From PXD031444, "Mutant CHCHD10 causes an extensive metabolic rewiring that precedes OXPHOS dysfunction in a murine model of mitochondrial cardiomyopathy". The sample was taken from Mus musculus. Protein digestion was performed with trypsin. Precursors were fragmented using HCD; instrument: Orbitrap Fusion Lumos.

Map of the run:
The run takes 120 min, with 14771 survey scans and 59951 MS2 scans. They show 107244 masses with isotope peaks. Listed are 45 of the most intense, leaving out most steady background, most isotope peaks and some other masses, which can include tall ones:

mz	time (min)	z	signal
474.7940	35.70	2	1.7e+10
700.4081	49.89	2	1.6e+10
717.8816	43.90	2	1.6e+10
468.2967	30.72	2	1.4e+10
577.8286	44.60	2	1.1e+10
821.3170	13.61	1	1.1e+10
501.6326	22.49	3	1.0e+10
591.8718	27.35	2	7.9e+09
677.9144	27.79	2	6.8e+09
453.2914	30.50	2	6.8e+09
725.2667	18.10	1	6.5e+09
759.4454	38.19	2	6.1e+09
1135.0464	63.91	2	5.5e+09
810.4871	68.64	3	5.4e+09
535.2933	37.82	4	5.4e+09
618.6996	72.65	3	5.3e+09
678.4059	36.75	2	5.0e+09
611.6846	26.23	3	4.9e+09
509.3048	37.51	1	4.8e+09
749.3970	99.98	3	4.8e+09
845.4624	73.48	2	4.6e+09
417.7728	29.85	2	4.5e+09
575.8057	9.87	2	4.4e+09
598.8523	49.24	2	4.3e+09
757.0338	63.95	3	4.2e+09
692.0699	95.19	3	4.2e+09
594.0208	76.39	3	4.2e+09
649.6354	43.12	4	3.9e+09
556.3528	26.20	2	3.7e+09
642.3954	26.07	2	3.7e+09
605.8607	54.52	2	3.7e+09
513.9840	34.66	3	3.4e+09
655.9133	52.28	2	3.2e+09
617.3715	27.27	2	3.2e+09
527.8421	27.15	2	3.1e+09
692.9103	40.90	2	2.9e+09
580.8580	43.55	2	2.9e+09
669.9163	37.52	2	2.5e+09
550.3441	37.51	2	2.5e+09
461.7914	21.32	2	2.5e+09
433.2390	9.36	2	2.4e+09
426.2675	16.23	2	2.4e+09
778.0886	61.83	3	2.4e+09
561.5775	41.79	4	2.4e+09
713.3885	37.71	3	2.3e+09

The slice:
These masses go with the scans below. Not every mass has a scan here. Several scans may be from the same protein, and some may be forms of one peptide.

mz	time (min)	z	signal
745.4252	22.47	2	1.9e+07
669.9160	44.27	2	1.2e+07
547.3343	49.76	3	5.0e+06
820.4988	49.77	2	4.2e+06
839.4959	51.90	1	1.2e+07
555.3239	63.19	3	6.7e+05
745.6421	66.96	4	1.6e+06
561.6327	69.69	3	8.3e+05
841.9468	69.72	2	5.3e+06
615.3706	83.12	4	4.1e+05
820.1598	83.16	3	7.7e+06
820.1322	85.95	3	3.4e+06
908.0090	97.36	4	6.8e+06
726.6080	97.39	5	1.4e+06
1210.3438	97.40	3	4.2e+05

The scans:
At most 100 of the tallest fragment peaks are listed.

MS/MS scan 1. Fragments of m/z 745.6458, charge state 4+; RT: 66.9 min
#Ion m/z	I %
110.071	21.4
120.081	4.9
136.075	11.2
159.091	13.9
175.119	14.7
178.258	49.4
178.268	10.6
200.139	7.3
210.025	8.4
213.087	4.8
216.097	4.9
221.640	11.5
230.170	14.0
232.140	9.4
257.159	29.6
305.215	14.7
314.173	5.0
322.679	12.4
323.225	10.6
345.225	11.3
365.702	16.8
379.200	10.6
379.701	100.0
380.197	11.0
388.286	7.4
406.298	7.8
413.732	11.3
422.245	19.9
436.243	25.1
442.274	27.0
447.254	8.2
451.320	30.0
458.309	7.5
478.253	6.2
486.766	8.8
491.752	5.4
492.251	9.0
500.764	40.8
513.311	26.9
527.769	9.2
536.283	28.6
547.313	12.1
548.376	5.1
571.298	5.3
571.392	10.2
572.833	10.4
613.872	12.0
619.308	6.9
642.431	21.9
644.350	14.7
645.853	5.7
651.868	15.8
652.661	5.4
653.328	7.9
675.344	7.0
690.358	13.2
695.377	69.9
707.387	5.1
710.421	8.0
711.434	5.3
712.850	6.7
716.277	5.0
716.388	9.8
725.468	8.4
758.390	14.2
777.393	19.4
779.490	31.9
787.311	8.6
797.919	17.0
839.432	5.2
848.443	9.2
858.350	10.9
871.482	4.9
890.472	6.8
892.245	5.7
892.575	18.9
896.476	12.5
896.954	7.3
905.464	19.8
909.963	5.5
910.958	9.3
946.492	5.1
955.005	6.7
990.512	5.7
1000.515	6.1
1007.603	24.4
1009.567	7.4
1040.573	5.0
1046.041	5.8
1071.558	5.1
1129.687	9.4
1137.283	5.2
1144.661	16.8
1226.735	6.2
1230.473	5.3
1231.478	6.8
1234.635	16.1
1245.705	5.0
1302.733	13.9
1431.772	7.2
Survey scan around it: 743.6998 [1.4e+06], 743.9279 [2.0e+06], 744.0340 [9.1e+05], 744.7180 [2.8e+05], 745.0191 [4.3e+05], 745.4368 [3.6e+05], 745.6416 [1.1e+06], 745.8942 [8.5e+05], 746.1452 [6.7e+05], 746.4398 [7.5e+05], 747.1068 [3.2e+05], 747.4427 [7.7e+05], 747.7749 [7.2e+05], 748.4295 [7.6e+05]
Interpreted peaks:
ion	m/z
y1 +R	175.12
y2 +G	232.14
y3 +L	345.23
y4 +I	458.31
y5 +L	571.39
y6 +A	642.43
y7 +H	779.49
y8 +I	892.58
y9 +D	1007.60
y10 +H	1144.66
y10²⁺	572.83
y11 +T	1245.71
y12 +G	1302.73
y12²⁺	651.87
y13 +E	1431.77
y13²⁺	716.39
y14²⁺ +Y	797.92
y15²⁺ +T	848.44
y16²⁺ +N	905.46
y17²⁺ +V	955.01
y18²⁺ +A	990.51
b1 +[TMTpro]-H	442.27
b1²⁺	221.64
b2 +A	513.31
b2²⁺	257.16
b3 +M	644.35
b3²⁺	322.68
b4 +N	758.39
b4²⁺	379.70
b5 +L	871.48
b5²⁺	436.24
b6 +E	1000.52
b6²⁺	500.76
b7 +A	1071.56
b7²⁺	536.28
y13-H2O²⁺	707.39
y15-H2O²⁺	839.43
y16-NH3²⁺	896.95
y17-NH3²⁺	946.49
y19-H2O²⁺	1046.04
b6-NH3²⁺	492.25
b7-NH3²⁺	527.77
int NT	216.10
int LEA	314.17
H immonium	110.07
Y immonium	136.08
cleaved tag	305.22
Top candidate: [TMTpro]-HAMNLEAVNTYEGTHDIHALILGR, confident, 99%
Protein: Glutaryl-CoA dehydrogenase, mitochondrial (Gcdh, Q60759)

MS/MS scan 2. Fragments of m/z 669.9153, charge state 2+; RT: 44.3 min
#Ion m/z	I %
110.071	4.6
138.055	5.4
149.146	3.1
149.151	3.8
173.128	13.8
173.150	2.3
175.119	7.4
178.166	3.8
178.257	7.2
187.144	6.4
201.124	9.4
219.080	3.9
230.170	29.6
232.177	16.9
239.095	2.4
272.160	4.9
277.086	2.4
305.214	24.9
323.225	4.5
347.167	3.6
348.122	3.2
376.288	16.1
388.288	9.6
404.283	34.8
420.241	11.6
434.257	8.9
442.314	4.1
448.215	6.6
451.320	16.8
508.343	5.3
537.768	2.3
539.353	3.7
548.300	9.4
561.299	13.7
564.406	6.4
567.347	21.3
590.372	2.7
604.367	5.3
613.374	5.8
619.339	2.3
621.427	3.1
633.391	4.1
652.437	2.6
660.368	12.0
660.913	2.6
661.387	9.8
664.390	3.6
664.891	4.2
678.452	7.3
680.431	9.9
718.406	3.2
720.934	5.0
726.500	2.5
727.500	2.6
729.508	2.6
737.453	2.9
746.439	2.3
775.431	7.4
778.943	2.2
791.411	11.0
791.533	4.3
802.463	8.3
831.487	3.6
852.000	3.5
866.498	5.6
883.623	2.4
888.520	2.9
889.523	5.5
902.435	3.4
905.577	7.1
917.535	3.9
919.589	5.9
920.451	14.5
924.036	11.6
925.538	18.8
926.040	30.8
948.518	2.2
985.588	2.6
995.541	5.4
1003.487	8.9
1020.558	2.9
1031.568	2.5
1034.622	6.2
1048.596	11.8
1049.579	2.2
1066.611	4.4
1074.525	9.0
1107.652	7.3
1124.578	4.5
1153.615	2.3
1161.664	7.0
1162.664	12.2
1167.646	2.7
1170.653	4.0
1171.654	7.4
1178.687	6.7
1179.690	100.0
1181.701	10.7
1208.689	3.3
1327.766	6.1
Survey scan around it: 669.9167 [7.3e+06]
Interpreted peaks:
ion	m/z
y1 +K[TMTpro]	451.32
y2 +L	564.41
y3 +G	621.43
y4 +G	678.45
y5 +L	791.53
y6 +Q	919.59
b1 +[TMTpro]-D	420.24
b2 +Q	548.30
b3 +L	661.39
b4 +G	718.41
b5 +G	775.43
b6 +L	888.52
a3	633.39
precursor-H2O²⁺	660.91
cleaved tag	305.21
Top candidate: [TMTpro]-DQLGGLK[TMTpro], probable, 90%
Protein: E3 ubiquitin-protein ligase HERC2 (Herc2, Q4U2R1)
Probable second peptide in the scan: [TMTpro]-VYIGEEEK[TMTpro]K[TMTpro]/3 at m/z 669.74, with b2 567.35, b3 680.43, b4 737.45, b5 866.50, y2 883.62, b6 995.54, b7 1124.58

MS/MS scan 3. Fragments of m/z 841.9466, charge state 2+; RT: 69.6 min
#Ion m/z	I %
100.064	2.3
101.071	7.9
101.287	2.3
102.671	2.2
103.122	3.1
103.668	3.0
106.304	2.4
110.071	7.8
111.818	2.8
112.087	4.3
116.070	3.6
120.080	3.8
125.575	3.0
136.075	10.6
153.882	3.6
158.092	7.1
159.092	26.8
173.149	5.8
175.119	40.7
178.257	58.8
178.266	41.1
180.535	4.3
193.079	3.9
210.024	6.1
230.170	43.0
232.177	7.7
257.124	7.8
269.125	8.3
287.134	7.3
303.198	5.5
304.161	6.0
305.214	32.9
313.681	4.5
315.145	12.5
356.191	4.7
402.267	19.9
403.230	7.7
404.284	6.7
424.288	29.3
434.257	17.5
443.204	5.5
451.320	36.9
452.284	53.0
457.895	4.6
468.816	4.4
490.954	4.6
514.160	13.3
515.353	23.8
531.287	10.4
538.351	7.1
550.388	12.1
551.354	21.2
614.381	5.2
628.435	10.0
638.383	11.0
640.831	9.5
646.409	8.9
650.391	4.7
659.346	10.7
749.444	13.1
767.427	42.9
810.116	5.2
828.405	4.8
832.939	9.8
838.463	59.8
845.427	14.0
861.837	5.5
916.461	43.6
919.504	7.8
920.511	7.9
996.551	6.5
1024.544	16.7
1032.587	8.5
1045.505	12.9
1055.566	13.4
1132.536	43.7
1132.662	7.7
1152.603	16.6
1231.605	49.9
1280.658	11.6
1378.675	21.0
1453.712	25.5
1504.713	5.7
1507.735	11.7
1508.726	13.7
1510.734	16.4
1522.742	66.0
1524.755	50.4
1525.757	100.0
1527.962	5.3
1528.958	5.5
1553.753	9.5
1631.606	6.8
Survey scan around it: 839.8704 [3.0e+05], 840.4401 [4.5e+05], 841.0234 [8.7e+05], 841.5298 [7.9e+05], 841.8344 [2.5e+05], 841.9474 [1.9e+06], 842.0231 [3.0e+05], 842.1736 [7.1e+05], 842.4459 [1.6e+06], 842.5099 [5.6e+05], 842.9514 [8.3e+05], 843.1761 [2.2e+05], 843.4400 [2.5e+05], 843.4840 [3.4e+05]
Interpreted peaks:
ion	m/z
y1 +R	175.12
y2 +E	304.16
y3 +V	403.23
y4 +Q	531.29
y5 +Q	659.35
y6 +W	845.43
y7 +A	916.46
y8 +E	1045.51
y9 +S	1132.54
y10 +V	1231.61
b1 +[TMTpro]-F	452.28
b2 +V	551.35
b3 +S	638.38
b4 +E	767.43
b5 +A	838.46
b6 +W	1024.54
b7 +Q	1152.60
b8 +Q	1280.66
y1-NH3	158.09
y2-NH3	287.13
y6-NH3	828.41
a1	424.29
a6	996.55
precursor-H2O²⁺	832.94
int QQV	356.19
int WQQ	443.20
Q immonium	101.07
R-NH3 immonium	112.09
F immonium	120.08
W immonium	159.09
cleaved tag	305.21
Top candidate: [TMTpro]-FVSEAWQQVER, confident, 99%
Protein: MAPK regulated corepressor interacting protein 2 (Mcrip2, Q9CQB2)

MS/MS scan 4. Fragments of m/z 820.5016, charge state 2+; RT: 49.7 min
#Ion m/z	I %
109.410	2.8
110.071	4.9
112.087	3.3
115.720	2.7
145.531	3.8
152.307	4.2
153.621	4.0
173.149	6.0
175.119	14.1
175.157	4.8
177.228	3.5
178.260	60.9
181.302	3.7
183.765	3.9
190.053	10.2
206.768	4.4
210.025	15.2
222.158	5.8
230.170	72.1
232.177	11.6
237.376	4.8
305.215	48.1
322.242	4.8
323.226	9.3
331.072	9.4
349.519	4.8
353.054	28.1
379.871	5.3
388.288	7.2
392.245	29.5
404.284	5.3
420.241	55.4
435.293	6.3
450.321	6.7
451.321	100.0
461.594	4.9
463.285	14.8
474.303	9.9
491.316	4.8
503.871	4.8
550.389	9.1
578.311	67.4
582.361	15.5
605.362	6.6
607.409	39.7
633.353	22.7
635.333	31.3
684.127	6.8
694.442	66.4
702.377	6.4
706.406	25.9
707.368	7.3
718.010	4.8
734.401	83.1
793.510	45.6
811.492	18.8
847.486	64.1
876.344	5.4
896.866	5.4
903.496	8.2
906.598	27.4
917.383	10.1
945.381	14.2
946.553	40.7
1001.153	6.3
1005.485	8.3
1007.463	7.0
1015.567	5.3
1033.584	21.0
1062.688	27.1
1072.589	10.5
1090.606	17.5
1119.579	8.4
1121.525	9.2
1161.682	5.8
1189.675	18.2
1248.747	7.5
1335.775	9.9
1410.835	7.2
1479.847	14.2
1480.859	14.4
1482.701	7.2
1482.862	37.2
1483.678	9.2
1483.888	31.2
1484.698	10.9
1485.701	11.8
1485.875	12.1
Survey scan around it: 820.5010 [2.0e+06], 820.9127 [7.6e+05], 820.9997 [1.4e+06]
Interpreted peaks:
ion	m/z
y1 +K[TMTpro]	451.32
y2 +V	550.39
y3 +G	607.41
y4 +S	694.44
y5 +V	793.51
y6 +I	906.60
y8 +GV	1062.69
y10 +AD	1248.75
b1 +[TMTpro]-S	392.25
b2 +A	463.29
b3 +D	578.31
b4 +G	635.33
b5 +V	734.40
b6 +I	847.49
b7 +V	946.55
b8 +S	1033.58
b9 +G	1090.61
b10 +V	1189.68
b8-H2O	1015.57
b9-H2O	1072.59
a2	435.29
a5	706.41
a10	1161.68
precursor-H2O²⁺	811.49
cleaved tag	305.22
Top candidate: [TMTpro]-SADGVIVSGVK[TMTpro], confident, 99%
Protein: Sorting nexin-6 (Snx6, Q6P8X1)

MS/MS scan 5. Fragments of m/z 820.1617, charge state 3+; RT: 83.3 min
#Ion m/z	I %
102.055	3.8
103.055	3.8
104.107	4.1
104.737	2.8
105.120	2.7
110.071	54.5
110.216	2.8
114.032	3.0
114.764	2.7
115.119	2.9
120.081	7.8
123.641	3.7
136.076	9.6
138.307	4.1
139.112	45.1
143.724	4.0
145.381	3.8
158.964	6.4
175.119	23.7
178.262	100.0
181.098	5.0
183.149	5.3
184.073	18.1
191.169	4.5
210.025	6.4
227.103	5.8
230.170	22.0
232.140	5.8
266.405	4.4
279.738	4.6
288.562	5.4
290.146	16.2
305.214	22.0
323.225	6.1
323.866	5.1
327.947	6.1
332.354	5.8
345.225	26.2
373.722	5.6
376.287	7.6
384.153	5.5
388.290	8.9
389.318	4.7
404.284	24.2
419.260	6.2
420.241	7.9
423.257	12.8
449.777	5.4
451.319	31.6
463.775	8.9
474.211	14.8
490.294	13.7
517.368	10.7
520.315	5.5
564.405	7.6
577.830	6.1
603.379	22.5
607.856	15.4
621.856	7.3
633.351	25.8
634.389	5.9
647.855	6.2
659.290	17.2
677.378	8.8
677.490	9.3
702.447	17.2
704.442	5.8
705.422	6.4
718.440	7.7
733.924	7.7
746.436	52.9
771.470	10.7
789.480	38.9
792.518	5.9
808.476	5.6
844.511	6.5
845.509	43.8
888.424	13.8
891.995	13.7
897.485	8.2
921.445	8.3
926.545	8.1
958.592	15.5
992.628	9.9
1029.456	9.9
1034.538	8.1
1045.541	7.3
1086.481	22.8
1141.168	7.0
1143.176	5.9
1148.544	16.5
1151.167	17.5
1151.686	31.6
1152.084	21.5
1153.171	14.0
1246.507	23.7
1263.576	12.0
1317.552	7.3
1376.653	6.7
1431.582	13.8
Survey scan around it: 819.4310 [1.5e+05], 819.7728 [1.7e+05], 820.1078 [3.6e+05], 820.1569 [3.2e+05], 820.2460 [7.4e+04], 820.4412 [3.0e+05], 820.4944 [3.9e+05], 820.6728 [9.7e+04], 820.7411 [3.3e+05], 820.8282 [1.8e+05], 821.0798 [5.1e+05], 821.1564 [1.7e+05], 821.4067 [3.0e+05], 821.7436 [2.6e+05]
Interpreted peaks:
ion	m/z
y1 +K[TMTpro]	451.32
y2 +L	564.41
y3 +L	677.49
y4 +D	792.52
y6 +LS	992.63
b1 +[TMTpro]-V	404.28
b4 +SAD	677.38
b6 +ED	921.45
b7 +L	1034.54
b8²⁺ +K[TMTpro]	733.92
a1	376.29
E immonium	102.06
cleaved tag	305.21
Top candidate: [TMTpro]-VSADEDLK[TMTpro]LSDLLK[TMTpro], probable, 90%
Protein: Sorting nexin-6 (Snx6, Q6P8X1)

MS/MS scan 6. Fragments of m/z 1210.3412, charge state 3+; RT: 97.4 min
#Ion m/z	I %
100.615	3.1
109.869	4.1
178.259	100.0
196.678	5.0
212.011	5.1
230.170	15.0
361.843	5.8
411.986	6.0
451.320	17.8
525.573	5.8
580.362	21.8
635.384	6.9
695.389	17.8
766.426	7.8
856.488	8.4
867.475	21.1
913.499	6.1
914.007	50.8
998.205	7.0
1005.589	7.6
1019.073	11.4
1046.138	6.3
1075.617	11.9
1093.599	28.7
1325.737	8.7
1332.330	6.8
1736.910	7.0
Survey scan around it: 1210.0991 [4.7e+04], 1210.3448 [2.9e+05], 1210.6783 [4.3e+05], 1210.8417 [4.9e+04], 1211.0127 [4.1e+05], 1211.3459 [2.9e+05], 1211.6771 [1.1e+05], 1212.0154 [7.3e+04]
Interpreted peaks:
ion	m/z
y1 +K[TMTpro]	451.32
y2 +E	580.36
y3 +D	695.39
y4 +A	766.43
y5 +T	867.48
b3 +[TMTpro]-SSR	635.38
b7	1093.60
b9²⁺ +WK[TMTpro]	856.49
b10²⁺ +D	914.01
b12²⁺ +PL	1019.07
b13²⁺ +I	1075.62
Top candidate: [TMTpro]-SSRPVFDWK[TMTpro]DPLILEEQLTADEK[TMTpro], confident, 99%
Protein: Glutaryl-CoA dehydrogenase, mitochondrial (Gcdh, Q60759)

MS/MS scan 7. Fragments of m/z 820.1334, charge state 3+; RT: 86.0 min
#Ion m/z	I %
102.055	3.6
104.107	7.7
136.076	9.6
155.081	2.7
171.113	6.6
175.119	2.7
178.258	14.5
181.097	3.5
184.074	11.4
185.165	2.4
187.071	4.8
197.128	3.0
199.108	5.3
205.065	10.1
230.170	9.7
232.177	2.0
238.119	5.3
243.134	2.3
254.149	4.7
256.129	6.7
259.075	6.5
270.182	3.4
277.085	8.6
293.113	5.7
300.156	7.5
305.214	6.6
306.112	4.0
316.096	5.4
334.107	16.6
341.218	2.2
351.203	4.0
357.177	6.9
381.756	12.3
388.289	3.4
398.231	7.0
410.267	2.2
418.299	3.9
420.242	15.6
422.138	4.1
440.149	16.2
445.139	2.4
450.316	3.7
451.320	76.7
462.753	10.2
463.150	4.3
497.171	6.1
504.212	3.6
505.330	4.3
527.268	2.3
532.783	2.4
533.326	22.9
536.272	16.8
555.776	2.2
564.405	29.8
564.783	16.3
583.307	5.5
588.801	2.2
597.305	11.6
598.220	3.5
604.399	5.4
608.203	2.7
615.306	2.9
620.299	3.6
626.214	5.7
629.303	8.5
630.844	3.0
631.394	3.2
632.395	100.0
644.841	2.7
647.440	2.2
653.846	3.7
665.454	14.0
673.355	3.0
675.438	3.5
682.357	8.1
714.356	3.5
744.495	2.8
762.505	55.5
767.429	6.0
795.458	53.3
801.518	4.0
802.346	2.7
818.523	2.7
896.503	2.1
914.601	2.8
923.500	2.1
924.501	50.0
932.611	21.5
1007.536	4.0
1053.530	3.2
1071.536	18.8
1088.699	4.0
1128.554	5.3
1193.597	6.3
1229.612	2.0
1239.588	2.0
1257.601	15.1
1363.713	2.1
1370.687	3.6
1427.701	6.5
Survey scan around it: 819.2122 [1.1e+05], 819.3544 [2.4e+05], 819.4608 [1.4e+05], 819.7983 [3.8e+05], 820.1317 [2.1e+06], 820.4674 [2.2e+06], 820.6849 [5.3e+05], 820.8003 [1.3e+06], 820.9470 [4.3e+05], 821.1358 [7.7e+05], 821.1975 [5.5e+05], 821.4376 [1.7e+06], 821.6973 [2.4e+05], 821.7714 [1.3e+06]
Interpreted peaks:
ion	m/z
y1 +K[TMTpro]	451.32
y2 +I	564.41
y3 +T	665.45
y4 +P	762.51
y4²⁺	381.76
y5²⁺ +G	410.27
y6 +L	932.61
y8 +GV	1088.70
b1 +[TMTpro]-D	420.24
b2 +I	533.33
b3 +V	632.40
b4 +Y	795.46
b5 +E	924.50
b6 +M[Oxidation]	1071.54
b7 +G	1128.55
b8 +E	1257.60
b9 +L	1370.69
b10 +G	1427.70
y3-H2O	647.44
y4-H2O	744.50
y5-H2O	801.52
y6-H2O	914.60
b6-CH4SO	1007.54
b6-H2O	1053.53
b8-CH4SO	1193.60
b8-H2O	1239.59
b10-CH4SO	1363.71
a2	505.33
a3	604.40
a5	896.50
a8	1229.61
int GP	155.08
int LG	171.11
int PT-H2O	181.10
int GE	187.07
int PT	199.11
int M[Oxidation]G	205.07
int GPT-H2O	238.12
int EL	243.13
int GPT	256.13
int EM[Oxidation]-H2O	259.08
int LGV	270.18
int EM[Oxidation]	277.09
int YE	293.11
int GEL	300.16
int EM[Oxidation]G-H2O	316.10
int EM[Oxidation]G	334.11
int GELG	357.18
int YEM[Oxidation]-H2O	422.14
int YEM[Oxidation]	440.15
int EM[Oxidation]GE	463.15
int YEM[Oxidation]G	497.17
E immonium	102.06
Y immonium	136.08
cleaved tag	305.21
Top candidate: [TMTpro]-DIVYEM[Oxidation]GELGVLGPTIK[TMTpro], confident, 99%
Protein: Glutaryl-CoA dehydrogenase, mitochondrial (Gcdh, Q60759)

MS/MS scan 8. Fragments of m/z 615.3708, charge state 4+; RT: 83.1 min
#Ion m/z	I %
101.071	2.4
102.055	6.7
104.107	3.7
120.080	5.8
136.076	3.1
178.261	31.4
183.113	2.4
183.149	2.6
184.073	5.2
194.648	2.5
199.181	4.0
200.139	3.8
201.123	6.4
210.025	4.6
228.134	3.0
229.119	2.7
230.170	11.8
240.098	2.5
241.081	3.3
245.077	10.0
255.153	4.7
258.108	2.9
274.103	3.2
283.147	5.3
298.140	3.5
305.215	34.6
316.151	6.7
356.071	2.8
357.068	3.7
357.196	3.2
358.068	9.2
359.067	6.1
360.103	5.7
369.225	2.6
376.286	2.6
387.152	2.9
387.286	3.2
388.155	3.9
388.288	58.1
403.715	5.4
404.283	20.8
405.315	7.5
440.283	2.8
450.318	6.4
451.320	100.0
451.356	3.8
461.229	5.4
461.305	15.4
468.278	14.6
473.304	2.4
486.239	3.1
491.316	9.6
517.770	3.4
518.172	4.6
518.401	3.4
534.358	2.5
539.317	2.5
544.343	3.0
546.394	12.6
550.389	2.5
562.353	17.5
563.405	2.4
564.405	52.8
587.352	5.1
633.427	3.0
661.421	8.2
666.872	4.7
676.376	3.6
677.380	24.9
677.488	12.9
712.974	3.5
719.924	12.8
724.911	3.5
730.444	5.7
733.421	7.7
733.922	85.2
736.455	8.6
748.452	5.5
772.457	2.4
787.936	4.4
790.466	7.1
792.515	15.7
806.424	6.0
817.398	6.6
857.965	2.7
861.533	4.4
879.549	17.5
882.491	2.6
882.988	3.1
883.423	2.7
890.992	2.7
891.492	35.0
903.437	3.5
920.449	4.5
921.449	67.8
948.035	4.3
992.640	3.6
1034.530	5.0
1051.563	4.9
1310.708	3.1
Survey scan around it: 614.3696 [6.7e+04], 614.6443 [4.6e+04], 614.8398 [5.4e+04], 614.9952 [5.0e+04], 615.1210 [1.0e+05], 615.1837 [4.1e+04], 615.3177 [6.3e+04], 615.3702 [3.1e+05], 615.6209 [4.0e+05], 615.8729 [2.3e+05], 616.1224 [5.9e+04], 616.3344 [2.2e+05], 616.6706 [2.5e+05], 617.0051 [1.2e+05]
Same neutral mass as scan 5, at another charge and at about the same time. The peaks in common include that scan's b6, b7, b8²⁺, y1, y2, y3, y4 and y6.
Interpreted peaks:
ion	m/z
y1 +K[TMTpro]	451.32
y2 +L	564.41
y3 +L	677.49
y4 +D	792.52
y5 +S	879.55
y5²⁺	440.28
y6 +L	992.64
y7²⁺ +K[TMTpro]	712.97
b1 +[TMTpro]-V	404.28
b2 +S	491.32
b3 +A	562.35
b4 +D	677.38
b5 +E	806.42
b6 +D	921.45
b7 +L	1034.53
b8²⁺ +K[TMTpro]	733.92
b9²⁺ +L	790.47
b11²⁺ +SD	891.49
b12²⁺ +L	948.04
y2-H2O	546.39
y5-H2O	861.53
b2-H2O	473.30
b3-H2O	544.34
b6-H2O	903.44
b8-H2O²⁺	724.91
b11-H2O²⁺	882.49
b11-NH3²⁺	882.99
a1	376.29
a3	534.36
int LS-H2O	183.11
int LS	201.12
int DL	229.12
int DE	245.08
int SAD	274.10
int LSD-H2O	298.14
int LSD	316.15
int DED	360.10
int K[TMTpro]LS	633.43
int DLK[TMTpro]	661.42
int K[TMTpro]LSD	748.45
E immonium	102.06
cleaved tag	305.22
Top candidate: [TMTpro]-VSADEDLK[TMTpro]LSDLLK[TMTpro], confident, 99%
Protein: Sorting nexin-6 (Snx6, Q6P8X1)

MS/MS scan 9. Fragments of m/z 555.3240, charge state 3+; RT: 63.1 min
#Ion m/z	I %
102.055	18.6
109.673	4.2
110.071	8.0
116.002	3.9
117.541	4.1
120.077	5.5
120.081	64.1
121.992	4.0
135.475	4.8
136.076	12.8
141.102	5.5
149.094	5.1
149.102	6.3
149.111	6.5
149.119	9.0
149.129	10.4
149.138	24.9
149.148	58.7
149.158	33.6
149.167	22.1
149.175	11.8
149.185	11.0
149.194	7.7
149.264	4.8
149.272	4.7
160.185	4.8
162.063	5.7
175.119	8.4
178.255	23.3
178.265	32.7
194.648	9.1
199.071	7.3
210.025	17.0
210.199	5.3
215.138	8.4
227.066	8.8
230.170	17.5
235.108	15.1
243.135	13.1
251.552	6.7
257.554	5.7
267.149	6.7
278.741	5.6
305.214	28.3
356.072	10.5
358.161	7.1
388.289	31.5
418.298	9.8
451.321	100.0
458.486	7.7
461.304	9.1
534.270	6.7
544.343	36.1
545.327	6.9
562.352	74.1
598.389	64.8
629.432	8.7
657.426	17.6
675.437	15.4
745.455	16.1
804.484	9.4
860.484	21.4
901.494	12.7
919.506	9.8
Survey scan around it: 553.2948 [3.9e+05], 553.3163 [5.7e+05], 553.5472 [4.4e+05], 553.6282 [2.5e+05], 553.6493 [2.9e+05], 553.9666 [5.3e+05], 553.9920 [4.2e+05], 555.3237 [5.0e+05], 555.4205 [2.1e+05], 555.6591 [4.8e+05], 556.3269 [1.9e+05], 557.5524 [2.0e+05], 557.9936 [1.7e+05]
Interpreted peaks:
ion	m/z
y1 +K[TMTpro]	451.32
y2 +F	598.39
y3 +F	745.46
y4 +D	860.48
b2 +EK[TMTpro]	562.35
b3 +L	675.44
b4 +E	804.48
b5 +D	919.51
b2-H2O	544.34
b2-NH3	545.33
b3-H2O	657.43
b5-H2O	901.49
a1	102.06
int LE-CO	215.14
int LE	243.14
int LED	358.16
F immonium	120.08
cleaved tag	305.21
Top candidate: EK[TMTpro]LEDFFK[TMTpro], confident, 99%
Protein: Sorting nexin-6 (Snx6, Q6P8X1)

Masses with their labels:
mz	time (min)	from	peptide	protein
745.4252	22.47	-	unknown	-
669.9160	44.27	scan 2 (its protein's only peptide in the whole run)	[TMTpro]-DQLGGLK[TMTpro]	Herc2 (rests on one peptide)
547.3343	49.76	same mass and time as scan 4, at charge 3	[TMTpro]-SADGVIVSGVK[TMTpro]	Snx6
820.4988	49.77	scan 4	[TMTpro]-SADGVIVSGVK[TMTpro]	Snx6
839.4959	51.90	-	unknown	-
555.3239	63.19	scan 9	EK[TMTpro]LEDFFK[TMTpro]	Snx6
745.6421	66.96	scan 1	[TMTpro]-HAMNLEAVNTYEGTHDIHALILGR	Gcdh
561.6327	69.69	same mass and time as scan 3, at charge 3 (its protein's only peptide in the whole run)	[TMTpro]-FVSEAWQQVER	Mcrip2 (rests on one peptide)
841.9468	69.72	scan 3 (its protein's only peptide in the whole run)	[TMTpro]-FVSEAWQQVER	Mcrip2 (rests on one peptide)
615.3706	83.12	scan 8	[TMTpro]-VSADEDLK[TMTpro]LSDLLK[TMTpro]	Snx6
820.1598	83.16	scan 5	[TMTpro]-VSADEDLK[TMTpro]LSDLLK[TMTpro]	Snx6
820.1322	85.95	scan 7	[TMTpro]-DIVYEM[Oxidation]GELGVLGPTIK[TMTpro]	Gcdh
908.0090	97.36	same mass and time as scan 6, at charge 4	[TMTpro]-SSRPVFDWK[TMTpro]DPLILEEQLTADEK[TMTpro]	Gcdh
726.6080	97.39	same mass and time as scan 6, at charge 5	[TMTpro]-SSRPVFDWK[TMTpro]DPLILEEQLTADEK[TMTpro]	Gcdh
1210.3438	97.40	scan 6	[TMTpro]-SSRPVFDWK[TMTpro]DPLILEEQLTADEK[TMTpro]	Gcdh

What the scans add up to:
- Scans 1, 6 and 7: 3 peptides of Glutaryl-CoA dehydrogenase, mitochondrial (Gcdh, Q60759). These scans cover residues 43-65, 95-111 and 403-426 of its 438 residues.
- Scans 4, 5, 8 and 9: 3 peptides of Sorting nexin-6 (Snx6, Q6P8X1). These scans cover residues 182-189, 194-204 and 284-297 of its 406 residues.